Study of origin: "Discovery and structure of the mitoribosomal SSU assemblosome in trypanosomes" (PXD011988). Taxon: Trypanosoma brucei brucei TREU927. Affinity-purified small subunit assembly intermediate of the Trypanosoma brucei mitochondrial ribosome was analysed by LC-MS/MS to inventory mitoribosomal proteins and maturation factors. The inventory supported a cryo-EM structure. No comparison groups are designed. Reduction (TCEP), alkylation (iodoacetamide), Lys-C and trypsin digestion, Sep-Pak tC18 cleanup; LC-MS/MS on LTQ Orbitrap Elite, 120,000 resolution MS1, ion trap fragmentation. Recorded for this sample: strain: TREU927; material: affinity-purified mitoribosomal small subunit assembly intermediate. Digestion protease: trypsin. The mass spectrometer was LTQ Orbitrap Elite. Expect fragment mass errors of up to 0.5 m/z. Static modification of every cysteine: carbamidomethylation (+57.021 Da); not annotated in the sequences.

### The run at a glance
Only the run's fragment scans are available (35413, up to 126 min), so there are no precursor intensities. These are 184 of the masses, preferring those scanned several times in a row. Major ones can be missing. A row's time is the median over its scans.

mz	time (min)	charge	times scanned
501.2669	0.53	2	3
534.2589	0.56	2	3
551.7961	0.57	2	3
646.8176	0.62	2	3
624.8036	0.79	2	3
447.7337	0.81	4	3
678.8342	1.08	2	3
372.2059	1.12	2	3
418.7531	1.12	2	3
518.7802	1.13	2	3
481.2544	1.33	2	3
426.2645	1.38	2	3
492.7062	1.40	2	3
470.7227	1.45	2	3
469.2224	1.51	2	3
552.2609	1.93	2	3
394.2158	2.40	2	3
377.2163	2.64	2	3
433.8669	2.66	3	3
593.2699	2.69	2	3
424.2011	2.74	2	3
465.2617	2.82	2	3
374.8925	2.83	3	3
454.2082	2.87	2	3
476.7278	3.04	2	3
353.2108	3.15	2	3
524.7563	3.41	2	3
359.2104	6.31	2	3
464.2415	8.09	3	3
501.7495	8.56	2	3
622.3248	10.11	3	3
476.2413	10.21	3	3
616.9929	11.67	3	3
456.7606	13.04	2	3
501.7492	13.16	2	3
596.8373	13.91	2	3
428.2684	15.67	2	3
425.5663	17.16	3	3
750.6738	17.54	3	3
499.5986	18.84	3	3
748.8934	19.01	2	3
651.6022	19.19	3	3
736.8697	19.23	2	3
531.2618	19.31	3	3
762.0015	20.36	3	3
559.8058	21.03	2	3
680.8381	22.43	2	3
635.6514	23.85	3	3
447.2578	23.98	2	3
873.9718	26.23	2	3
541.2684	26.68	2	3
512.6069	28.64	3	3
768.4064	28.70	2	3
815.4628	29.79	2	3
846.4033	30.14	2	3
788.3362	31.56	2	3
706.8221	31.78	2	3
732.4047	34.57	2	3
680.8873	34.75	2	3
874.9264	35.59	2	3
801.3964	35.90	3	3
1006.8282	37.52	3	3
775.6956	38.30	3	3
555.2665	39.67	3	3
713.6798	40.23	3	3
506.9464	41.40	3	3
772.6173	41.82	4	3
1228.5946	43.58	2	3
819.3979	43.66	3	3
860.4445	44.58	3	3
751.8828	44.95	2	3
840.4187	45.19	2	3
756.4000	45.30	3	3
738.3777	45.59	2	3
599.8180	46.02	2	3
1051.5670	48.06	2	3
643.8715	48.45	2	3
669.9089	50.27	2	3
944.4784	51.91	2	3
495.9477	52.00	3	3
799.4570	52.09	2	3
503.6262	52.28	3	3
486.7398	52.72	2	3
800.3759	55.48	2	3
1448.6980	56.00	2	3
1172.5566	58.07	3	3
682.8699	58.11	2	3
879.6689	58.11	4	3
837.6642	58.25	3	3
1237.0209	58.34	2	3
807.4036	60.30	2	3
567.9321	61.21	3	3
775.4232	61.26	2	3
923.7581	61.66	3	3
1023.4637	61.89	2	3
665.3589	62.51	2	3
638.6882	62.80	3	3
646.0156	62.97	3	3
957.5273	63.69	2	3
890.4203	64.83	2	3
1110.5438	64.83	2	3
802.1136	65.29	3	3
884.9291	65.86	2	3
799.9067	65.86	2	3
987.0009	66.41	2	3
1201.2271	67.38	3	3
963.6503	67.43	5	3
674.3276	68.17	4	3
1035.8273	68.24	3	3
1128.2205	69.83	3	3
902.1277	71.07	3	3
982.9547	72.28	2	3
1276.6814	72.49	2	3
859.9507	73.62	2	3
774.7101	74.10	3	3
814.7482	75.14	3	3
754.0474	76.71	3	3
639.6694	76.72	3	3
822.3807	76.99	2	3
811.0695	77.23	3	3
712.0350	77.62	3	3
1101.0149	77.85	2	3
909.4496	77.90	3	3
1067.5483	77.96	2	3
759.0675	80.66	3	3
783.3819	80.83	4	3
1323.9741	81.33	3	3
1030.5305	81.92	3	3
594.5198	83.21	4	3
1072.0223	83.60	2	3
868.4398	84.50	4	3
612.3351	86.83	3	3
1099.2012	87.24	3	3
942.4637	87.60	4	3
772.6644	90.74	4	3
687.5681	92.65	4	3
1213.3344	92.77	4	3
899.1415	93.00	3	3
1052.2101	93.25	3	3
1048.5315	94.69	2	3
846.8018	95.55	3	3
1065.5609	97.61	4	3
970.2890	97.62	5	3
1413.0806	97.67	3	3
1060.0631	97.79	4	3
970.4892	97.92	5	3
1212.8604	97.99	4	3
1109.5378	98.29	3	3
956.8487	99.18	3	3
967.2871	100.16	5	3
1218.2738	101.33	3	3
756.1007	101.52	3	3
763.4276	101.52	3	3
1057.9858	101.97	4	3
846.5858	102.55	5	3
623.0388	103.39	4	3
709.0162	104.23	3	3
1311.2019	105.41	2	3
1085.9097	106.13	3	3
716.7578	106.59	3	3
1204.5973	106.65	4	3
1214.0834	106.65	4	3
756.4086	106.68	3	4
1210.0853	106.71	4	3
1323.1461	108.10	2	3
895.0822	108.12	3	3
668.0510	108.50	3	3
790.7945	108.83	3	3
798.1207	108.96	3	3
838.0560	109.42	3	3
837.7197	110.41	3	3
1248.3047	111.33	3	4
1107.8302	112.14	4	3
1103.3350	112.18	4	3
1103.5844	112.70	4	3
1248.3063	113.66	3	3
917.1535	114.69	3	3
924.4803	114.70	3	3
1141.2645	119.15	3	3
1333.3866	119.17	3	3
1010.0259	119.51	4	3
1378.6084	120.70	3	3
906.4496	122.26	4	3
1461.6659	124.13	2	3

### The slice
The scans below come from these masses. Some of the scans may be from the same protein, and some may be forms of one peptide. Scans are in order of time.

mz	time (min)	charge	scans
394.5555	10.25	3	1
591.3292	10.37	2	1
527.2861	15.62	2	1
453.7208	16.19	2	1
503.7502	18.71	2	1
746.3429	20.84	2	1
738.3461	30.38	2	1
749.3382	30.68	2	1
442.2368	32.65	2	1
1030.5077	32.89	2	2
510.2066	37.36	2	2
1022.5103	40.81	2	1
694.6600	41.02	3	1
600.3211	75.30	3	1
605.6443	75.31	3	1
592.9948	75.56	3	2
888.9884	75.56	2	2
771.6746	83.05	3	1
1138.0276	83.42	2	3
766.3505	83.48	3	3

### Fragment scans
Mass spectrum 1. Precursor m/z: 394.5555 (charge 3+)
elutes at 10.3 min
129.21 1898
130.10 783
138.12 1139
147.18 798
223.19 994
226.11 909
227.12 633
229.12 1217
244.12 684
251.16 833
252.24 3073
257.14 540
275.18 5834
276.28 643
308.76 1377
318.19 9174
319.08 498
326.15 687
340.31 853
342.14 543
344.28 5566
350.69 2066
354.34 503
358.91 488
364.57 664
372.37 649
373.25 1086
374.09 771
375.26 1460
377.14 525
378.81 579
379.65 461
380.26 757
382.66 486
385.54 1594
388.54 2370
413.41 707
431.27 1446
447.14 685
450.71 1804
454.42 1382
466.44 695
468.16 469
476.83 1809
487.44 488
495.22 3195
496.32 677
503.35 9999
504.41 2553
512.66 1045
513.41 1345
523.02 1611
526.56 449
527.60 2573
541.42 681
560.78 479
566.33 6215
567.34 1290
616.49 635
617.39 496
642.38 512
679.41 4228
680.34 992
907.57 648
ID: HIEDAILDKK
Reliability: secure, 99%
Other possibilities: none found
Protein: Uncharacterized protein (Tb10.70.7650, Q38CI0)
Assigned peaks: y2^2 at 138.12 | y1 at 147.18 | a2 at 223.19 | b2 at 251.16 | y4^2 at 252.24 | y2 at 275.18 | y5^2 at 308.76 | b6^2 at 340.31 | y6^2 at 344.28 | y3-NH3 at 373.25 | b3 at 380.26 | parent-H2O^3 at 388.54 | b8^2 at 454.42 | y8^2 at 466.44 | b4 at 495.22 | b4 iso1 at 496.32 | y4 at 503.35 | y4 iso1 at 504.41 | y9^2 at 523.02 | b5 at 566.33 | b5 iso1 at 567.34 | y5 at 616.49 | b6 at 679.41 | b6 iso1 at 680.34 | b8 at 907.57

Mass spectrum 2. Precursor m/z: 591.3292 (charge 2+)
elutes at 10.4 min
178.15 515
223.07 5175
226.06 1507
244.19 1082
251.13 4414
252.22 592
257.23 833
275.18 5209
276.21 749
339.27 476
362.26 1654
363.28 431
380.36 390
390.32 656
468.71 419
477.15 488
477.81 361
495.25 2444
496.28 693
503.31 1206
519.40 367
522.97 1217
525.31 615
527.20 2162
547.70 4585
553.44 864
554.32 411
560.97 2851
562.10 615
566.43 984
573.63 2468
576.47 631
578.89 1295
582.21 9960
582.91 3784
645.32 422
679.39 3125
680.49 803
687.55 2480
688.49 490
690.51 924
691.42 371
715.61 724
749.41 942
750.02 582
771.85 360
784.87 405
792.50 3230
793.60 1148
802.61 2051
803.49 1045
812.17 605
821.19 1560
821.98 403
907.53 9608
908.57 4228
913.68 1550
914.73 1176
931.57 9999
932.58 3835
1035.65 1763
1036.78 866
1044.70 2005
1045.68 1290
The same neutral mass as scan 1, in a different charge state and at about the same time. Shared peaks include scan 1's b3, b4, b5, b6, b8, y2, y4 and y9^2.
ID: HIEDAILDKK
Reliability: secure, 99%
Other possibilities: none found
Protein: Uncharacterized protein (Tb10.70.7650, Q38CI0)
Assigned peaks: b2 at 251.13 | y2-H2O at 257.23 | y2 at 275.18 | b3-H2O at 362.26 | b3 at 380.36 | y3 at 390.32 | b4-H2O at 477.15 | b4 at 495.25 | b4 iso1 at 496.28 | y4 at 503.31 | y9^2 at 522.97 | b5 at 566.43 | parent-H2O^2 at 582.21 | b6 at 679.39 | b6 iso1 at 680.49 | y6 at 687.55 | y6 iso1 at 688.49 | b7 at 792.50 | b7 iso1 at 793.60 | y7 at 802.61 | y7 iso1 at 803.49 | b8 at 907.53 | b8 iso1 at 908.57 | y8 at 931.57 | y8 iso1 at 932.58 | b9 at 1035.65 | b9 iso1 at 1036.78 | y9 at 1044.70 | y9 iso1 at 1045.68

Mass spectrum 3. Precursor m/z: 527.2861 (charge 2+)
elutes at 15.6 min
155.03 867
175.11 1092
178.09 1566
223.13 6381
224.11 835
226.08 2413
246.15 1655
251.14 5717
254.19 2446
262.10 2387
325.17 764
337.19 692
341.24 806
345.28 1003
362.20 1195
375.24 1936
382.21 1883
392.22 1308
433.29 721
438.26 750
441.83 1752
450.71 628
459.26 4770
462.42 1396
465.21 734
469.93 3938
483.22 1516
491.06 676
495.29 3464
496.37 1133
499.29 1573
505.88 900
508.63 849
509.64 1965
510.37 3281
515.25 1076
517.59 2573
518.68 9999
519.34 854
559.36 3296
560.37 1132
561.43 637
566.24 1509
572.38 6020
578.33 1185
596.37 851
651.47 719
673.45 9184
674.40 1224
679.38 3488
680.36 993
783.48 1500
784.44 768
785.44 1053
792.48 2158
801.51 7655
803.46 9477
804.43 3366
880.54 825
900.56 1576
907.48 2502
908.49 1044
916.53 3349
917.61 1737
Compared with scan 2, this peptide measures about 128.09 Da lighter. The peaks in common include that scan's b2, b4, b5, b6, b7 and b8. Shifted by that mass: that scan's y3 to 262.10 (y2 here), y4 to 375.24 (y3 here), y6 to 559.36 (y5 here), y7 to 674.40 (y6 here), y8 to 803.46 (y7 here).
ID: HIEDAILDK
Reliability: probable, 90%
Other possibilities: none found
Protein: Uncharacterized protein (Tb10.70.7650, Q38CI0)
Assigned peaks: a2 at 223.13 | b2 at 251.14 | y2 at 262.10 | b3-H2O at 362.20 | y3 at 375.24 | b4 at 495.29 | b4 iso1 at 496.37 | parent-H2O^2 at 518.68 | y5 at 559.36 | y5 iso1 at 560.37 | b5 at 566.24 | a6 at 651.47 | y6 at 674.40 | b6 at 679.38 | b6 iso1 at 680.36 | y7-H2O at 785.44 | b7 at 792.48 | y7 at 803.46 | y7 iso1 at 804.43 | b8 at 907.48 | b8 iso1 at 908.49 | y8 at 916.53 | y8 iso1 at 917.61

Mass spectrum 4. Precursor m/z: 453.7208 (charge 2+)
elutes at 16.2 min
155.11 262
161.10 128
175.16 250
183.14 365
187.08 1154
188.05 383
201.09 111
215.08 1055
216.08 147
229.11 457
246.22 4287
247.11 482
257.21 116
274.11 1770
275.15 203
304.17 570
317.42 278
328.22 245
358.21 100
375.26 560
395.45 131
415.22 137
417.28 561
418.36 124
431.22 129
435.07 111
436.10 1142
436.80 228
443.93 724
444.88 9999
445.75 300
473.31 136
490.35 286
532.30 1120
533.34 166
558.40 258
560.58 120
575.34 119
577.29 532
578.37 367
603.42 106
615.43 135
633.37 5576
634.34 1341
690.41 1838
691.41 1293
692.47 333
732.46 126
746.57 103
ID: CLTDLER
Reliability: secure, 99%
Other possibilities: none found
Protein: Uncharacterized protein (Tb10.70.7650, Q38CI0)
Assigned peaks: y1 at 175.16 | a2 at 246.22 | b2 at 274.11 | y2 at 304.17 | y5^2 at 317.42 | b3 at 375.26 | y3 at 417.28 | y3 iso1 at 418.36 | parent-H2O^2 at 444.88 | b4 at 490.35 | y4 at 532.30 | y4 iso1 at 533.34 | y5 at 633.37 | y5 iso1 at 634.34

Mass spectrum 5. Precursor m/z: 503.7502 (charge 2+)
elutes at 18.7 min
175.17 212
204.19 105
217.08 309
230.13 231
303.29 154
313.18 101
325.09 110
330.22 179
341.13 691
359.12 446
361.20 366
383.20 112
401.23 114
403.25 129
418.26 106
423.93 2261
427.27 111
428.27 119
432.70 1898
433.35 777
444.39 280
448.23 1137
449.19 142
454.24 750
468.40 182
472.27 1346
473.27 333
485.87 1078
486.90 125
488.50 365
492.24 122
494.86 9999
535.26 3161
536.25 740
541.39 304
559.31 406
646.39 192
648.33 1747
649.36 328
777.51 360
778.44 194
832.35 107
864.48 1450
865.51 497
ID: AASELSSWR
Reliability: secure, 99%
Other possibilities: none found
Protein: Uncharacterized protein (Tb10.70.7650, Q38CI0)
Assigned peaks: y1 at 175.17 | b3 at 230.13 | b4-H2O at 341.13 | b4 at 359.12 | y2 at 361.20 | y7-H2O^2 at 423.93 | y7^2 at 432.70 | y3 at 448.23 | y3 iso1 at 449.19 | b5-H2O at 454.24 | b5 at 472.27 | b5 iso1 at 473.27 | parent-H2O^2 at 494.86 | y4 at 535.26 | y4 iso1 at 536.25 | b6-H2O at 541.39 | b6 at 559.31 | y5 at 648.33 | y5 iso1 at 649.36 | y6 at 777.51 | y6 iso1 at 778.44 | b8 at 832.35 | y7 at 864.48 | y7 iso1 at 865.51

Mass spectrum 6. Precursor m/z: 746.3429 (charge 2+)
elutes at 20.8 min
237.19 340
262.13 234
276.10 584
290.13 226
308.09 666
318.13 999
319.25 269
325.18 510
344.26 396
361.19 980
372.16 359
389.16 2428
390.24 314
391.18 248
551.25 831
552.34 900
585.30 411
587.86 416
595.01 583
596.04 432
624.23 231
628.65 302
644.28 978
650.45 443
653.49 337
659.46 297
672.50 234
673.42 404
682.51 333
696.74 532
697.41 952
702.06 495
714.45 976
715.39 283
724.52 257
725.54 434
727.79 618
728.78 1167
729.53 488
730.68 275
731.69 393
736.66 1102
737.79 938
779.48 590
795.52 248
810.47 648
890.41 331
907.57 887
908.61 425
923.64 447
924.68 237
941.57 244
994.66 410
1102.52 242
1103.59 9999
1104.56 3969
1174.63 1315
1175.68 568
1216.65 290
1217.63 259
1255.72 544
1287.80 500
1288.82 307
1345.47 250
ID: GM(ox)LAPVQEVCDEK
Reliability: secure, 99%
Other possibilities: none found
Protein: Uncharacterized protein (Tb10.70.7650, Q38CI0)
Assigned peaks: y2 at 276.10 | a3 at 290.13 | b3 at 318.13 | a4 at 361.19 | b4 at 389.16 | y4 at 551.25 | y9^2 at 552.34 | b6 at 585.30 | y10^2 at 587.86 | y11^2 at 644.28 | y5 at 650.45 | y6 at 779.48 | y7-NH3 at 890.41 | y7 at 907.57 | y7 iso1 at 908.61 | b9-H2O at 923.64 | b9-H2O iso1 at 924.68 | b9 at 941.57 | y9 at 1103.59 | y9 iso1 at 1104.56 | y10 at 1174.63 | y10 iso1 at 1175.68 | b11 at 1216.65 | b11 iso1 at 1217.63 | y11 at 1287.80 | y11 iso1 at 1288.82

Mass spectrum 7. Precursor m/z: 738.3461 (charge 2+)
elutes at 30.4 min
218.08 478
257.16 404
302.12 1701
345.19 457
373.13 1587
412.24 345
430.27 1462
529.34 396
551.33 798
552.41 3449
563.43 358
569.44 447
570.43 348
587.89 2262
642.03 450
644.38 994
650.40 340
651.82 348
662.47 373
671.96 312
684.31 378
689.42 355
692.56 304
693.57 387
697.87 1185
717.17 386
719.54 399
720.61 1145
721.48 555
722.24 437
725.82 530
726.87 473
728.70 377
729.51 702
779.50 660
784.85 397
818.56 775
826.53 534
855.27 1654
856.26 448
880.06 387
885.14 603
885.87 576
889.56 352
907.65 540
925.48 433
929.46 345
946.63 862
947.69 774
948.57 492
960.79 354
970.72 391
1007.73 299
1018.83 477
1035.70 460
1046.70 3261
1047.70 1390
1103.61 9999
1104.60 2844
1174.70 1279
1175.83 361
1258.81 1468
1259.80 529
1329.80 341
Compared with scan 6, the neutral mass is about 15.99 Da lighter. Recurring here: that scan's y5, y6, y9, y9^2, y10, y10^2 and y11^2. Shifted by that mass: that scan's b3 to 302.12, b6 to 569.44, b9 to 925.48.
ID: GMLAPVQEVCDEK
Reliability: secure, 99%
Other possibilities: none found
Protein: Uncharacterized protein (Tb10.70.7650, Q38CI0)
Assigned peaks: b3 at 302.12 | a4 at 345.19 | b4 or y3-H2O at 373.13 | y9^2 at 552.41 | b6 at 569.44 | y10^2 at 587.89 | y11^2 at 644.38 | y5 at 650.40 | parent-H2O^2 at 729.51 | y6 at 779.50 | b8 at 826.53 | y7-H2O at 889.56 | b9 at 925.48 | y9 at 1103.61 | y9 iso1 at 1104.60 | y10 at 1174.70 | y10 iso1 at 1175.83 | b12 at 1329.80

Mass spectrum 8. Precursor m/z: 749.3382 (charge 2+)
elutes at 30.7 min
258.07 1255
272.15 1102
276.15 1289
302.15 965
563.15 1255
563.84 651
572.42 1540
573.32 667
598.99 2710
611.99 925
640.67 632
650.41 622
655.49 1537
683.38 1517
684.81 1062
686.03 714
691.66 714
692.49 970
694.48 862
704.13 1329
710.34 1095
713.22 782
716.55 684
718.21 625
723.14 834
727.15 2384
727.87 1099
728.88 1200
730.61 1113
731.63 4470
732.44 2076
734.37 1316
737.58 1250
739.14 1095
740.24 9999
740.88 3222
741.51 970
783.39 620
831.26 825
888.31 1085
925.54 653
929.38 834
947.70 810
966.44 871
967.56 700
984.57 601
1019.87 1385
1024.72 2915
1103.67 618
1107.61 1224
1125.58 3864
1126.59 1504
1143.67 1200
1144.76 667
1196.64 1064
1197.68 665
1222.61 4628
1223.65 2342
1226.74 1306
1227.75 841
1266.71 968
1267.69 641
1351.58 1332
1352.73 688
Compared with scan 7, the neutral mass is about 21.98 Da heavier. The peaks in common include that scan's b3 and y5. Shifted by that mass, divided by the ion's charge: scan 7's b12 to 1351.58, y9 to 1125.58, y10 to 1196.64, y10^2 to 598.99, y11^2 to 655.49.
ID: GMLAPVQEVCDEK plus a sodium ion in place of a proton (+21.982 Da), site not determined
Reliability: probable, 90%
Other possibilities: none found
Protein: Uncharacterized protein (Tb10.70.7650, Q38CI0)
Assigned peaks: y2 at 276.15 | b3 at 302.15 | y10^2 at 598.99 | y5 at 650.41 | y11^2 at 655.49 | parent-H2O^2 at 740.24 | y6-H2O at 783.39 | y7 at 929.38 | b10 at 1107.61 | y9 at 1125.58 | y9 iso1 at 1126.59 | y10 at 1196.64 | y10 iso1 at 1197.68 | b11 at 1222.61 | b11 iso1 at 1223.65 | b12 at 1351.58 | b12 iso1 at 1352.73

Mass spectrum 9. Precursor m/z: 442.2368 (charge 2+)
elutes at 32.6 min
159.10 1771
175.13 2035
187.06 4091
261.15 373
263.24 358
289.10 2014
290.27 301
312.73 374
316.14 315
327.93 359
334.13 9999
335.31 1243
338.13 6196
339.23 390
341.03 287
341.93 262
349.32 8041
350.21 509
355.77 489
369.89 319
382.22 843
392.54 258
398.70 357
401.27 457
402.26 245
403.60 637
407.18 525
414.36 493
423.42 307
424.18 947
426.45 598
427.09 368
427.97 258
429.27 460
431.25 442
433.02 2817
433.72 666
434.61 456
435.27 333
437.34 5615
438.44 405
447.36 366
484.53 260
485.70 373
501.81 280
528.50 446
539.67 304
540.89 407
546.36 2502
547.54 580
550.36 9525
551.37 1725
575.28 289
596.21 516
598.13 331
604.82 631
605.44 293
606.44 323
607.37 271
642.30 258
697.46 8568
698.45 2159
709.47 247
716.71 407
ID: DAFLVYR
Reliability: secure, 99%
Other possibilities: none found
Protein: Uncharacterized protein (Tb10.70.7650, Q38CI0)
Assigned peaks: a2 at 159.10 | y1 at 175.13 | b2 at 187.06 | b3-H2O at 316.14 | b3 at 334.13 | y2 at 338.13 | y5^2 at 349.32 | b4-H2O at 429.27 | parent-H2O^2 at 433.02 | y3 at 437.34 | y3 iso1 at 438.44 | b5 at 546.36 | b5 iso1 at 547.54 | y4 at 550.36 | y4 iso1 at 551.37 | y5 at 697.46 | y5 iso1 at 698.45 | b6 at 709.47

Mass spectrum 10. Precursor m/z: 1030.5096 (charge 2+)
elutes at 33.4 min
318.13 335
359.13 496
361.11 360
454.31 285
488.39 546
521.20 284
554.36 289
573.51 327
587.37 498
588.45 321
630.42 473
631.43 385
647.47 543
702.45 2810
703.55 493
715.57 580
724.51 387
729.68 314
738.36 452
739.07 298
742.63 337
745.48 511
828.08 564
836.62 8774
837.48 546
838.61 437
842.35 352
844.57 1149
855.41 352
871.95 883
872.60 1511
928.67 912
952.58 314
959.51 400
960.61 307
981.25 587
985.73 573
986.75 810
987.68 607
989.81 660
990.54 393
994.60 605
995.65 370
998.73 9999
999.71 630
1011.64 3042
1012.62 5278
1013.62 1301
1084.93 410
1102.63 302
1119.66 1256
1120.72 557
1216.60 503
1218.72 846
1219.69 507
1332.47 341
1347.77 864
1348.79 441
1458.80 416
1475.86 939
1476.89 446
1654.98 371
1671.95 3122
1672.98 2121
Relative to scan 6, this peptide measures about 568.33 Da heavier. The peaks in common include that scan's b3 and b11. Shifted by that mass: that scan's y2 to 844.57 (y7 here), y4 to 1119.66 (y9 here), y5 to 1218.72 (y10 here), y6 to 1347.77 (y11 here), y7 to 1475.86 (y12 here).
ID: GM(ox)LAPVQEVCDEKVEALR
Reliability: secure, 99%
Other possibilities: none found
Protein: Uncharacterized protein (Tb10.70.7650, Q38CI0)
Assigned peaks: b3 at 318.13 | y4 at 488.39 | y5 at 587.37 | y6 at 715.57 | y14^2 at 836.62 | y7 at 844.57 | y15^2 at 871.95 | y16^2 at 928.67 | y8 at 959.51 | y8 iso1 at 960.61 | y9-NH3 at 1102.63 | y9 at 1119.66 | y9 iso1 at 1120.72 | b11 at 1216.60 | y10 at 1218.72 | y10 iso1 at 1219.69 | y11 at 1347.77 | y11 iso1 at 1348.79 | y12-NH3 at 1458.80 | y12 at 1475.86 | y12 iso1 at 1476.89 | y14-NH3 at 1654.98 | y14 at 1671.95 | y14 iso1 at 1672.98

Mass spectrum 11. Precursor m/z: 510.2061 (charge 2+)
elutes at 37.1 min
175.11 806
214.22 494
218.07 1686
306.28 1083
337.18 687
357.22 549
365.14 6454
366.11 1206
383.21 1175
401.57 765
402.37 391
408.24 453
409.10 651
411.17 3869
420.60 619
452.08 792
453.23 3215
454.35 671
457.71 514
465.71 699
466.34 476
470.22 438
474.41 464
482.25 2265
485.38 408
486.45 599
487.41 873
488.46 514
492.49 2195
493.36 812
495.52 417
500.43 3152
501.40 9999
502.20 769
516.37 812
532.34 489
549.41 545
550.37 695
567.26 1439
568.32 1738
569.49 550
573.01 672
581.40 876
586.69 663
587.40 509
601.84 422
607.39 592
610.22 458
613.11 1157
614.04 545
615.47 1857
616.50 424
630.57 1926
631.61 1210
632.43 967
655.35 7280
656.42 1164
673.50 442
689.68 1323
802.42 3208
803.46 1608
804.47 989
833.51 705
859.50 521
ID: CGFSDFMR
Reliability: secure, 99%
Other possibilities: none found
Protein: Uncharacterized protein (Tb10.70.7650, Q38CI0)
Assigned peaks: y1 at 175.11 | b2 at 218.07 | y2 at 306.28 | a3 at 337.18 | b3 at 365.14 | b3 iso1 at 366.11 | y3 at 453.23 | y3 iso1 at 454.35 | parent-H2O^2 at 501.40 | y4-H2O at 550.37 | b5 at 567.26 | y4 at 568.32 | y4 iso1 at 569.49 | y5 at 655.35 | y5 iso1 at 656.42 | y6 at 802.42 | y6 iso1 at 803.46 | y7 at 859.50

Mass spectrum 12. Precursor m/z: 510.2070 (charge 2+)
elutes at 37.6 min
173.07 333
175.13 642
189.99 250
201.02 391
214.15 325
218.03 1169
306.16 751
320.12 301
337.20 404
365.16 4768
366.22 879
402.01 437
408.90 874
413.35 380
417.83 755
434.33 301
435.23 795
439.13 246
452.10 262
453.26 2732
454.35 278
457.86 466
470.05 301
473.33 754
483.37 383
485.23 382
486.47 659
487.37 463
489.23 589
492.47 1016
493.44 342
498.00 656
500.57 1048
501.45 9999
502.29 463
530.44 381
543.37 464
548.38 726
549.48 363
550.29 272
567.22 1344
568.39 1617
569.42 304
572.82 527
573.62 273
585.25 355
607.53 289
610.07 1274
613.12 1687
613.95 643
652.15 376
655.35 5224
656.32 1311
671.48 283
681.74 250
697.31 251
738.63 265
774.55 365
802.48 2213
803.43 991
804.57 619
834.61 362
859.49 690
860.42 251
The same precursor as scan 11 and at about the same time. The peaks in common include that scan's b5, y1, y2, y3, y4, y5, y6 and y7.
ID: CGFSDFMR
Reliability: secure, 99%
Other possibilities: none found
Protein: Uncharacterized protein (Tb10.70.7650, Q38CI0)
Assigned peaks: y1 at 175.13 | b2 at 218.03 | y2 at 306.16 | a3 at 337.20 | b3 at 365.16 | b3 iso1 at 366.22 | b4 at 452.10 | y3 at 453.26 | y3 iso1 at 454.35 | parent-H2O^2 at 501.45 | b5 at 567.22 | y4 at 568.39 | y4 iso1 at 569.42 | y5 at 655.35 | y5 iso1 at 656.32 | y6 at 802.48 | y6 iso1 at 803.43 | y7 at 859.49 | y7 iso1 at 860.42

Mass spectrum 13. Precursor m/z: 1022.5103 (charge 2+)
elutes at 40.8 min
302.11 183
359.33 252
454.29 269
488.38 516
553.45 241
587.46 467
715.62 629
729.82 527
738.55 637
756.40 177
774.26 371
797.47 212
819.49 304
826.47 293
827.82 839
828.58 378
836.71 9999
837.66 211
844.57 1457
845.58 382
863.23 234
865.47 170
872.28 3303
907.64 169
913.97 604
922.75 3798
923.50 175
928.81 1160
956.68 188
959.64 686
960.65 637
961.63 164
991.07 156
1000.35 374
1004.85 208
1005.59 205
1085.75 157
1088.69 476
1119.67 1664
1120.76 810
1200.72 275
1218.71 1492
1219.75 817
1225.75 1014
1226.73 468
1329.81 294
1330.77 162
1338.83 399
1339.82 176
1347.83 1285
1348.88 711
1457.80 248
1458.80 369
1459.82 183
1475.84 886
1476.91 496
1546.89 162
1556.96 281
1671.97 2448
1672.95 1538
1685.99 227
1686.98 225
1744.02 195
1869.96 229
Compared with scan 10, the neutral mass is about 16.00 Da lighter. Shared peaks include scan 10's y9, y10, y11, y12, y14, y14^2, y15^2 and y16^2.
ID: GMLAPVQEVCDEKVEALR
Reliability: secure, 99%
Other possibilities: none found
Protein: Uncharacterized protein (Tb10.70.7650, Q38CI0)
Assigned peaks: y3 at 359.33 | y4 at 488.38 | y5 at 587.46 | y6 at 715.62 | y12^2 at 738.55 | b8 at 826.47 | y14-H2O^2 at 827.82 | y14^2 at 836.71 | y7 at 844.57 | y7 iso1 at 845.58 | y15-H2O^2 at 863.23 | y15^2 at 872.28 | b9-H2O at 907.64 | y16^2 at 928.81 | y8 at 959.64 | y9 at 1119.67 | y9 iso1 at 1120.76 | y10 at 1218.71 | y10 iso1 at 1219.75 | y11 at 1347.83 | y11 iso1 at 1348.88 | y12-NH3 at 1458.80 | y12-NH3 iso1 at 1459.82 | y12 at 1475.84 | y12 iso1 at 1476.91 | y14 at 1671.97 | y14 iso1 at 1672.95 | b15 at 1685.99 | b15 iso1 at 1686.98 | b17 at 1869.96

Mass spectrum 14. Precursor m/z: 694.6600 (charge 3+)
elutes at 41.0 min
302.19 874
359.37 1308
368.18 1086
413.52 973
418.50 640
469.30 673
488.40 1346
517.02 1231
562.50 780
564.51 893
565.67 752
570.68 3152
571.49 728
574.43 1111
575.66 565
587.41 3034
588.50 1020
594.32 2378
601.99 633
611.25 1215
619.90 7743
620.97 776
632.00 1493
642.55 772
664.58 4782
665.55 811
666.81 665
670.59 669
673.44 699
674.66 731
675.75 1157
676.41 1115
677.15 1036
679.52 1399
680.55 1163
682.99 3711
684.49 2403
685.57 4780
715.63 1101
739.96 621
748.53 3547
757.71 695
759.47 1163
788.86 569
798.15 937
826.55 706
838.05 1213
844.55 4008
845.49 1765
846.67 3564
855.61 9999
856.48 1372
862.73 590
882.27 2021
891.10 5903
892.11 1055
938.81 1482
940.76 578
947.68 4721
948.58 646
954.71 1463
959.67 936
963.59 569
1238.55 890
Against scan 13, this peptide measures about 37.95 Da heavier. Shared peaks include that scan's y3, y4, y5, y6, y7 and y8. Shifted by that mass, divided by the ion's charge: scan 13's y12^2 to 757.71, y14^2 to 855.61, y15^2 to 891.10, y16^2 to 947.68.
ID: GMLAPVQEVCDEKVEALR plus a calcium ion in place of two protons (+37.947 Da), site not determined
Reliability: probable, 90%
Other possibilities: none found
Protein: Uncharacterized protein (Tb10.70.7650, Q38CI0)
Assigned peaks: b3 at 302.19 | y3 at 359.37 | y4 at 488.40 | b10^2 at 562.50 | y14^3 at 570.68 | y5 at 587.41 | y5 iso1 at 588.50 | b11^2 at 619.90 | b7-H2O at 679.52 | b12^2 or y11-H2O^2 at 684.49 | y6 at 715.63 | b13^2 at 748.53 | y12^2 at 757.71 | b14^2 or y13-H2O^2 at 798.15 | y7-H2O at 826.55 | y7 at 844.55 | y7 iso1 at 845.49 | y14^2 at 855.61 | b15^2 at 862.73 | y15^2 at 891.10 | y16^2 at 947.68 | b17^2 at 954.71 | y8 at 959.67 | b9 at 963.59 | b11 at 1238.55

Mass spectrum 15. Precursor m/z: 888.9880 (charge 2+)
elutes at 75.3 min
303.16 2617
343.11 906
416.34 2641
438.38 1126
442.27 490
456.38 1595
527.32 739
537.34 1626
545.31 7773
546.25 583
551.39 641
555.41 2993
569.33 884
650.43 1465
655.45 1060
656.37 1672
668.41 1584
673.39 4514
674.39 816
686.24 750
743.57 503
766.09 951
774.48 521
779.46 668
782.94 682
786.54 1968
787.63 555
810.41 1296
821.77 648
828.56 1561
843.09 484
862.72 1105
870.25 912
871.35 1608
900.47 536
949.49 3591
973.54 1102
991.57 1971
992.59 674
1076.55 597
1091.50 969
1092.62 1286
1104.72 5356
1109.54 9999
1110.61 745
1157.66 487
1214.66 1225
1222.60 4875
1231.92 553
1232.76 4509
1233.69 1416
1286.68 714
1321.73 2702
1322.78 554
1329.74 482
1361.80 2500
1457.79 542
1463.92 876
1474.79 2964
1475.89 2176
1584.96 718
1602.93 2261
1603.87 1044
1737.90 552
ID: VITAAVLCYLQELQR
Reliability: secure, 99%
Other possibilities: none found
Protein: Uncharacterized protein (Tb10.70.7650, Q38CI0)
Assigned peaks: y2 at 303.16 | y3 at 416.34 | b5-H2O at 438.38 | b5 at 456.38 | b6-H2O at 537.34 | y4 at 545.31 | y4 iso1 at 546.25 | b6 at 555.41 | b7-H2O at 650.43 | y5-H2O at 655.45 | y5-NH3 at 656.37 | b7 at 668.41 | y5 at 673.39 | y5 iso1 at 674.39 | y13^2 at 782.94 | y6 at 786.54 | y6 iso1 at 787.63 | b8-H2O at 810.41 | b8 at 828.56 | y7 at 949.49 | b9-H2O at 973.54 | b9 at 991.57 | b9 iso1 at 992.59 | a10 at 1076.55 | y8-H2O at 1091.50 | y8-NH3 at 1092.62 | b10 at 1104.72 | y8 at 1109.54 | y8 iso1 at 1110.61 | b11-H2O at 1214.66 | y9 at 1222.60 | b11 at 1232.76 | b11 iso1 at 1233.69 | y10 at 1321.73 | y10 iso1 at 1322.78 | b12 at 1361.80 | b13-NH3 at 1457.79 | y12 at 1463.92 | b13 at 1474.79 | b13 iso1 at 1475.89 | b14-H2O at 1584.96 | b14 at 1602.93 | b14 iso1 at 1603.87

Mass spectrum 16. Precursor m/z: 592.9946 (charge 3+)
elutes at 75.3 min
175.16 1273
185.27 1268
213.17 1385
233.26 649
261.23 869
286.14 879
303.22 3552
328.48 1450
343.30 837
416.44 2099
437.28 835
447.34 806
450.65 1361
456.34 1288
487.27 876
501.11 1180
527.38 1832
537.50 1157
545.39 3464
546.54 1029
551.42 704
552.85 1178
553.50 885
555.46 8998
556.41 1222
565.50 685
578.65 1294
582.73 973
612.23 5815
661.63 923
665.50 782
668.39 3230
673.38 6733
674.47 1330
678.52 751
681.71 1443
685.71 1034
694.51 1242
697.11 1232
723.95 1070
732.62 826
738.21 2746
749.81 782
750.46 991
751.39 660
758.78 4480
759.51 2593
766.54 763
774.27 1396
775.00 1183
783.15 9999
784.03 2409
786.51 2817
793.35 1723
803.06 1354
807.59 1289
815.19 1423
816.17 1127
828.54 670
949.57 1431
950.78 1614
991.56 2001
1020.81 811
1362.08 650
The same neutral mass as scan 15, in a different charge state and at about the same time. Shared peaks include that scan's b9, y2, y3, y4, y5, y6, y7 and y13^2.
ID: VITAAVLCYLQELQR
Reliability: secure, 99%
Other possibilities: none found
Protein: Uncharacterized protein (Tb10.70.7650, Q38CI0)
Assigned peaks: y1 at 175.16 | a2 at 185.27 | b2 at 213.17 | y2 at 303.22 | y3 at 416.44 | b5 at 456.34 | b9-H2O^2 at 487.27 | y4-H2O or a6 at 527.38 | y4 at 545.39 | y4 iso1 at 546.54 | b10^2 at 552.85 | y8^2 or b6 at 555.46 | y9^2 at 612.23 | y10^2 at 661.63 | b7 at 668.39 | y5 at 673.38 | y5 iso1 at 674.47 | b12^2 at 681.71 | y11^2 at 697.11 | y12^2 at 732.62 | b13^2 at 738.21 | y13^2 at 783.15 | y6 at 786.51 | b8 at 828.54 | y7 at 949.57 | b9 at 991.56

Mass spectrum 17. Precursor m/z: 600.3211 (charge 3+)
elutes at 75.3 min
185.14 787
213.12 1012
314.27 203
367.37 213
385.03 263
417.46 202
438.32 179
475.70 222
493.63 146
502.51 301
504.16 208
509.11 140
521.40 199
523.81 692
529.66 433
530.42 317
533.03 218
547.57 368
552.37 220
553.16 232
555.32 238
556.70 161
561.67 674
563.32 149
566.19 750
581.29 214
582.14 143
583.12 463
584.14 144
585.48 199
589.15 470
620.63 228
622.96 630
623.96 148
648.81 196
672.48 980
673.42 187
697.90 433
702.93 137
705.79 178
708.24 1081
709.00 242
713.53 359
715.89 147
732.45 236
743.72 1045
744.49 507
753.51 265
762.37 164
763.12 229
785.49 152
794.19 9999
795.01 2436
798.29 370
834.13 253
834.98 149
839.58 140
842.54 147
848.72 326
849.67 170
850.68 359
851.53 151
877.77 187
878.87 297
Relative to scan 16, this peptide measures about 21.98 Da heavier. Recurring here: scan 16's b2. Shifted by that mass, divided by the ion's charge: that scan's y9^2 to 622.96, y10^2 to 672.48, y11^2 to 708.24, y12^2 to 743.72, y13^2 to 794.19.
ID: VITAAVLCYLQELQR with a sodium ion in place of a proton (+21.982 Da) (unlocalised)
Reliability: probable, 90%
Other possibilities: none found
Protein: Uncharacterized protein (Tb10.70.7650, Q38CI0)
Assigned peaks: a2 at 185.14 | b2 at 213.12 | b3 at 314.27 | b6 at 555.32 | y9^2 at 622.96 | y10^2 at 672.48 | y11^2 at 708.24 | y12^2 at 743.72 | y13^2 at 794.19 | y14^2 at 850.68

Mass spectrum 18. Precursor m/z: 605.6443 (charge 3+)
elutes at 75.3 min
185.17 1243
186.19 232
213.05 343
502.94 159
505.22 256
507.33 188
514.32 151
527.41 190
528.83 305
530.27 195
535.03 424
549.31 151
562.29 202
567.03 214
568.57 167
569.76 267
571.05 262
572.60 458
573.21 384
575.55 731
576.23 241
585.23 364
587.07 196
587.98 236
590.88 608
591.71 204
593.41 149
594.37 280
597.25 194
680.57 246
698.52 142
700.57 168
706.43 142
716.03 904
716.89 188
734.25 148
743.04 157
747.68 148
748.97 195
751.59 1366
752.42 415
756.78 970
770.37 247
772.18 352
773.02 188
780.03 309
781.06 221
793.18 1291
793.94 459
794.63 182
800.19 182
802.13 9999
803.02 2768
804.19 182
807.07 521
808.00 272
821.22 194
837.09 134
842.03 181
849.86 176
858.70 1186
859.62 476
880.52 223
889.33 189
ID: none found

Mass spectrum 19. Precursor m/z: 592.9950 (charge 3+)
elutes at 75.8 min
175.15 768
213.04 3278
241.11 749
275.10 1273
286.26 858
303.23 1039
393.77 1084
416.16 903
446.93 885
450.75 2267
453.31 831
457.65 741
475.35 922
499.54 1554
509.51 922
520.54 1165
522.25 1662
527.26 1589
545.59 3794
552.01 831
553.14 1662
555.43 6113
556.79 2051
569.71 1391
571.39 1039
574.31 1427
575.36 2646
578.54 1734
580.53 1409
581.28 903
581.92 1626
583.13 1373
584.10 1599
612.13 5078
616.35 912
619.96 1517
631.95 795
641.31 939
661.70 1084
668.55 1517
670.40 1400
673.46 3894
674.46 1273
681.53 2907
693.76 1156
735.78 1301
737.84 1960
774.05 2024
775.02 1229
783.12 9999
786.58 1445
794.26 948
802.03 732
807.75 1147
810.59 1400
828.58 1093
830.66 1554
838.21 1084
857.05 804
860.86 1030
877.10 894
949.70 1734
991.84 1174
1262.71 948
The same precursor as scan 16. The peaks in common include that scan's y2, y4, y5, y6, y7, y9^2, y10^2 and y13^2.
ID: VITAAVLCYLQELQR
Reliability: secure, 99%
Other possibilities: none found
Protein: Uncharacterized protein (Tb10.70.7650, Q38CI0)
Assigned peaks: y1 at 175.15 | y2-NH3 or a3 at 286.26 | y2 at 303.23 | y7^2 at 475.35 | y4 at 545.59 | b10^2 at 553.14 | b6 or y8^2 at 555.43 | y9^2 at 612.13 | y10^2 at 661.70 | b7 at 668.55 | y5 at 673.46 | y5 iso1 at 674.46 | b12^2 at 681.53 | y13-H2O^2 at 774.05 | y13^2 at 783.12 | y6 at 786.58 | b14^2 at 802.03 | b8-H2O at 810.59 | b8 at 828.58 | y14-H2O^2 at 830.66 | y7 at 949.70

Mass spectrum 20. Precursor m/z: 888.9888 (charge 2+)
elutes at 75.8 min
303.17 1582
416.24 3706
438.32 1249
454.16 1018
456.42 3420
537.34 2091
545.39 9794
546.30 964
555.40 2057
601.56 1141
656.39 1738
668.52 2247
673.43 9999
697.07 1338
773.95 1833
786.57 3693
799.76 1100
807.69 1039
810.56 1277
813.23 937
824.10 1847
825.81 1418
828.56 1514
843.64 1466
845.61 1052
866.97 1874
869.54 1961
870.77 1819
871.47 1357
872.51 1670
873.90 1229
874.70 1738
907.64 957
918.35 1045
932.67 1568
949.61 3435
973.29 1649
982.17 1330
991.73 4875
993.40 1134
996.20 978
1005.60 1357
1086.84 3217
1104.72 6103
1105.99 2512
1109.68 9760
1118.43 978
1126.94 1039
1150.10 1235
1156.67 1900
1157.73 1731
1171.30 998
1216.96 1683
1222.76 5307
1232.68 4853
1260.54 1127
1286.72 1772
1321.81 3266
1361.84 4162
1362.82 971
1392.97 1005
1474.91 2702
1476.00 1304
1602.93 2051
Same neutral mass as scan 19, at another charge and at about the same time. Shared peaks include scan 19's b7, b8, y2, y4, y5, y6 and y7.
ID: VITAAVLCYLQELQR
Reliability: secure, 99%
Other possibilities: none found
Protein: Uncharacterized protein (Tb10.70.7650, Q38CI0)
Assigned peaks: y2 at 303.17 | y3 at 416.24 | b5-H2O at 438.32 | b5 at 456.42 | y4 at 545.39 | y4 iso1 at 546.30 | b6 or y8^2 at 555.40 | y5-NH3 at 656.39 | b7 at 668.52 | y5 at 673.43 | y11^2 at 697.07 | y6 at 786.57 | b8-H2O at 810.56 | b8 at 828.56 | y7 at 949.61 | b9 at 991.73 | b10 at 1104.72 | y8 at 1109.68 | y9 at 1222.76 | b11 at 1232.68 | y10 at 1321.81 | b12 at 1361.84 | b12 iso1 at 1362.82 | y11 at 1392.97 | b13 at 1474.91 | b13 iso1 at 1476.00 | b14 at 1602.93

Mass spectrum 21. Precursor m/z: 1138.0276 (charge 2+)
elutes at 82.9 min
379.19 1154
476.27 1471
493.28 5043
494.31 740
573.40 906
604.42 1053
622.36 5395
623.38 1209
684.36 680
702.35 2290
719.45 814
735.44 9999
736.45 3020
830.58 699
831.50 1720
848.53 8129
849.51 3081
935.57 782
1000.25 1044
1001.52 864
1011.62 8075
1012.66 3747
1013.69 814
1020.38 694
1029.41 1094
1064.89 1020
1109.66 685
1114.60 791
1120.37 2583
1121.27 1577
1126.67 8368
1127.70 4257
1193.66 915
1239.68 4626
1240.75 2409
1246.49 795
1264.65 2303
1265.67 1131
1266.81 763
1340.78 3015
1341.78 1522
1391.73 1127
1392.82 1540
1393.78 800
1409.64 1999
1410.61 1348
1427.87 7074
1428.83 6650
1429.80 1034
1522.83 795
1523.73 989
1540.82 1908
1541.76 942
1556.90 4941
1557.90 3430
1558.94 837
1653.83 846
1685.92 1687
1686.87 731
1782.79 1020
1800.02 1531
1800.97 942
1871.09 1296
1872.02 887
ID: FAGEANEESTLDYLLENFGR
Reliability: secure, 99%
Other possibilities: none found
Protein: Uncharacterized protein (Tb10.70.7650, Q38CI0)
Assigned peaks: y3 at 379.19 | b5 at 476.27 | y4 at 493.28 | y4 iso1 at 494.31 | b6-NH3 at 573.40 | y5-H2O at 604.42 | y5 at 622.36 | y5 iso1 at 623.38 | b7-NH3 at 702.35 | b7 at 719.45 | y6 at 735.44 | y6 iso1 at 736.45 | b8-NH3 or y7-NH3 at 831.50 | y7 at 848.53 | y7 iso1 at 849.51 | b9 at 935.57 | y8 at 1011.62 | y8 iso1 at 1012.66 | y18^2 at 1029.41 | y19^2 at 1064.89 | y9-NH3 at 1109.66 | y9 at 1126.67 | y9 iso1 at 1127.70 | y10 at 1239.68 | y10 iso1 at 1240.75 | b12-H2O at 1246.49 | b12 at 1264.65 | b12 iso1 at 1265.67 | y11 at 1340.78 | y11 iso1 at 1341.78 | b13-H2O at 1409.64 | b13-H2O iso1 at 1410.61 | y12 at 1427.87 | y12 iso1 at 1428.83 | b14-H2O at 1522.83 | b14-NH3 at 1523.73 | b14 at 1540.82 | b14 iso1 at 1541.76 | y13 at 1556.90 | y13 iso1 at 1557.90 | b15 at 1653.83 | y14 at 1685.92 | y14 iso1 at 1686.87 | y15 at 1800.02 | y15 iso1 at 1800.97 | y16 at 1871.09 | y16 iso1 at 1872.02

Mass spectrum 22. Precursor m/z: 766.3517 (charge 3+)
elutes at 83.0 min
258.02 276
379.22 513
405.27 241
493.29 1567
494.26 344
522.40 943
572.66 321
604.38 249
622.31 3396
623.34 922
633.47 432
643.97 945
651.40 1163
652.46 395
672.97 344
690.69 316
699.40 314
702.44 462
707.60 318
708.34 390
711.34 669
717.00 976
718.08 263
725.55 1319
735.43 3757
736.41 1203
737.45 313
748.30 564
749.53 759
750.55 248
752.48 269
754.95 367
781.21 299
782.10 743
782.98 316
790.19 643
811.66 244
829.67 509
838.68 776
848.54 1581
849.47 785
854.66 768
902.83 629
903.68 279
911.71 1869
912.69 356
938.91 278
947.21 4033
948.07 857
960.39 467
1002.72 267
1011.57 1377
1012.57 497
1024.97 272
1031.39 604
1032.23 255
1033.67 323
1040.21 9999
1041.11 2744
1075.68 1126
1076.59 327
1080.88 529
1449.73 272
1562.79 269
Relative to scan 21, this peptide measures about 21.99 Da heavier. The peaks in common include scan 21's y3, y4, y5, y6, y7 and y8. Moved by the same mass, divided by the ion's charge: scan 21's b14 to 1562.79, y18^2 to 1040.21, y19^2 to 1075.68.
ID: FAGEANEESTLDYLLENFGR and a sodium ion in place of a proton (+21.982 Da), position not fixed by the fragments
Reliability: probable, 90%
Other possibilities: none found
Protein: Uncharacterized protein (Tb10.70.7650, Q38CI0)
Assigned peaks: y3 at 379.22 | b4 at 405.27 | y4 at 493.29 | y4 iso1 at 494.26 | y5-H2O at 604.38 | y5 at 622.31 | y5 iso1 at 623.34 | b12^2 at 643.97 | y11-H2O^2 at 672.97 | y12^2 or b13^2 at 725.55 | y6 at 735.43 | y6 iso1 at 736.41 | y7 at 848.54 | y7 iso1 at 849.47 | y14^2 at 854.66 | y15^2 at 911.71 | y16^2 at 947.21 | y8 at 1011.57 | y8 iso1 at 1012.57 | b18^2 at 1033.67 | y18^2 at 1040.21 | y19^2 at 1075.68 | b14 at 1562.79

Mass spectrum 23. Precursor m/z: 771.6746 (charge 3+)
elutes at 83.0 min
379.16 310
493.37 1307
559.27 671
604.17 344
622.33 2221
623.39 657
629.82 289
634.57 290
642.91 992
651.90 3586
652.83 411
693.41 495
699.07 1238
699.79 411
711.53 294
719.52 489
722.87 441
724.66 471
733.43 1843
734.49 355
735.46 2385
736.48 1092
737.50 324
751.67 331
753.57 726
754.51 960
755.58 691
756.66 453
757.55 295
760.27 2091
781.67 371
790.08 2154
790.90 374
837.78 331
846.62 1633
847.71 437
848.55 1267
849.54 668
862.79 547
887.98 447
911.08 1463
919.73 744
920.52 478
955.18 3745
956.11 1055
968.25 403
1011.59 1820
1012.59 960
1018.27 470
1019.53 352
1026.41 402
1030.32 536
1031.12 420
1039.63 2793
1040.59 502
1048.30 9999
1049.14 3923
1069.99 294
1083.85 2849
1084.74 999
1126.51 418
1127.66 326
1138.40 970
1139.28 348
Compared with scan 21, this peptide measures about 37.96 Da heavier. Recurring here: scan 21's y4, y5, y6, y7 and y8. Moved by the same mass, divided by the ion's charge: that scan's y18^2 to 1048.30, y19^2 to 1083.85.
ID: FAGEANEESTLDYLLENFGR with a potassium ion in place of a proton (+37.956 Da) (unlocalised)
Reliability: probable, 90%
Other possibilities: none found
Protein: Uncharacterized protein (Tb10.70.7650, Q38CI0)
Assigned peaks: y4 at 493.37 | y5 at 622.33 | y5 iso1 at 623.39 | b12-H2O^2 at 642.91 | b12^2 at 651.90 | b13^2 at 733.43 | y6 at 735.46 | y6 iso1 at 736.48 | b14^2 at 790.08 | b15^2 at 846.62 | y7 at 848.55 | y7 iso1 at 849.54 | b16^2 at 911.08 | y16^2 at 955.18 | y8 at 1011.59 | y8 iso1 at 1012.59 | y17^2 at 1019.53 | y18^2 at 1048.30 | b19^2 at 1069.99 | y19^2 at 1083.85

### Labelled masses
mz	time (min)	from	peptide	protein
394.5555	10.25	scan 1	HIEDAILDKK	Uncharacterized protein (Q38CI0)
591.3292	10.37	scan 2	HIEDAILDKK	Uncharacterized protein (Q38CI0)
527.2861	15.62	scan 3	HIEDAILDK	Uncharacterized protein (Q38CI0)
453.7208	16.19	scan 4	CLTDLER	Uncharacterized protein (Q38CI0)
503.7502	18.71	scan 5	AASELSSWR	Uncharacterized protein (Q38CI0)
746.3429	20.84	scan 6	GM(ox)LAPVQEVCDEK	Uncharacterized protein (Q38CI0)
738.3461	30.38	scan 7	GMLAPVQEVCDEK	Uncharacterized protein (Q38CI0)
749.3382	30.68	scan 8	GMLAPVQEVCDEK with a sodium ion in place of a proton (+21.982 Da) (unlocalised)	Uncharacterized protein (Q38CI0)
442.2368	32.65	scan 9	DAFLVYR	Uncharacterized protein (Q38CI0)
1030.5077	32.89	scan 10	GM(ox)LAPVQEVCDEKVEALR	Uncharacterized protein (Q38CI0)
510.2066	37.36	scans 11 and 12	CGFSDFMR	Uncharacterized protein (Q38CI0)
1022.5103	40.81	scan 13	GMLAPVQEVCDEKVEALR	Uncharacterized protein (Q38CI0)
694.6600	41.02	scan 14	GMLAPVQEVCDEKVEALR and a calcium ion in place of two protons (+37.947 Da), position not fixed by the fragments	Uncharacterized protein (Q38CI0)
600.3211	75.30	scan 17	VITAAVLCYLQELQR plus a sodium ion in place of a proton (+21.982 Da), site not determined	Uncharacterized protein (Q38CI0)
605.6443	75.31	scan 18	no label	-
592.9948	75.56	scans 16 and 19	VITAAVLCYLQELQR	Uncharacterized protein (Q38CI0)
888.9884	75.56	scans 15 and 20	VITAAVLCYLQELQR	Uncharacterized protein (Q38CI0)
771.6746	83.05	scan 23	FAGEANEESTLDYLLENFGR with a potassium ion in place of a proton (+37.956 Da); the site is not settled	Uncharacterized protein (Q38CI0)
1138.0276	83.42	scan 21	FAGEANEESTLDYLLENFGR	Uncharacterized protein (Q38CI0)
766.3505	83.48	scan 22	FAGEANEESTLDYLLENFGR and a sodium ion in place of a proton (+21.982 Da), position not fixed by the fragments	Uncharacterized protein (Q38CI0)

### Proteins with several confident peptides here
- Scans 1, 2, 3, 4, 5, 6, 7, 8, 9, 10, 11, 12, 13, 14, 15, 16, 17, 19, 20, 21, 22 and 23: 10 peptides of Uncharacterized protein (Tb10.70.7650, Q38CI0). These scans cover residues 323-331, 335-352, 372-379, 384-398, 412-418, 425-441 and 449-468 of its 541 residues.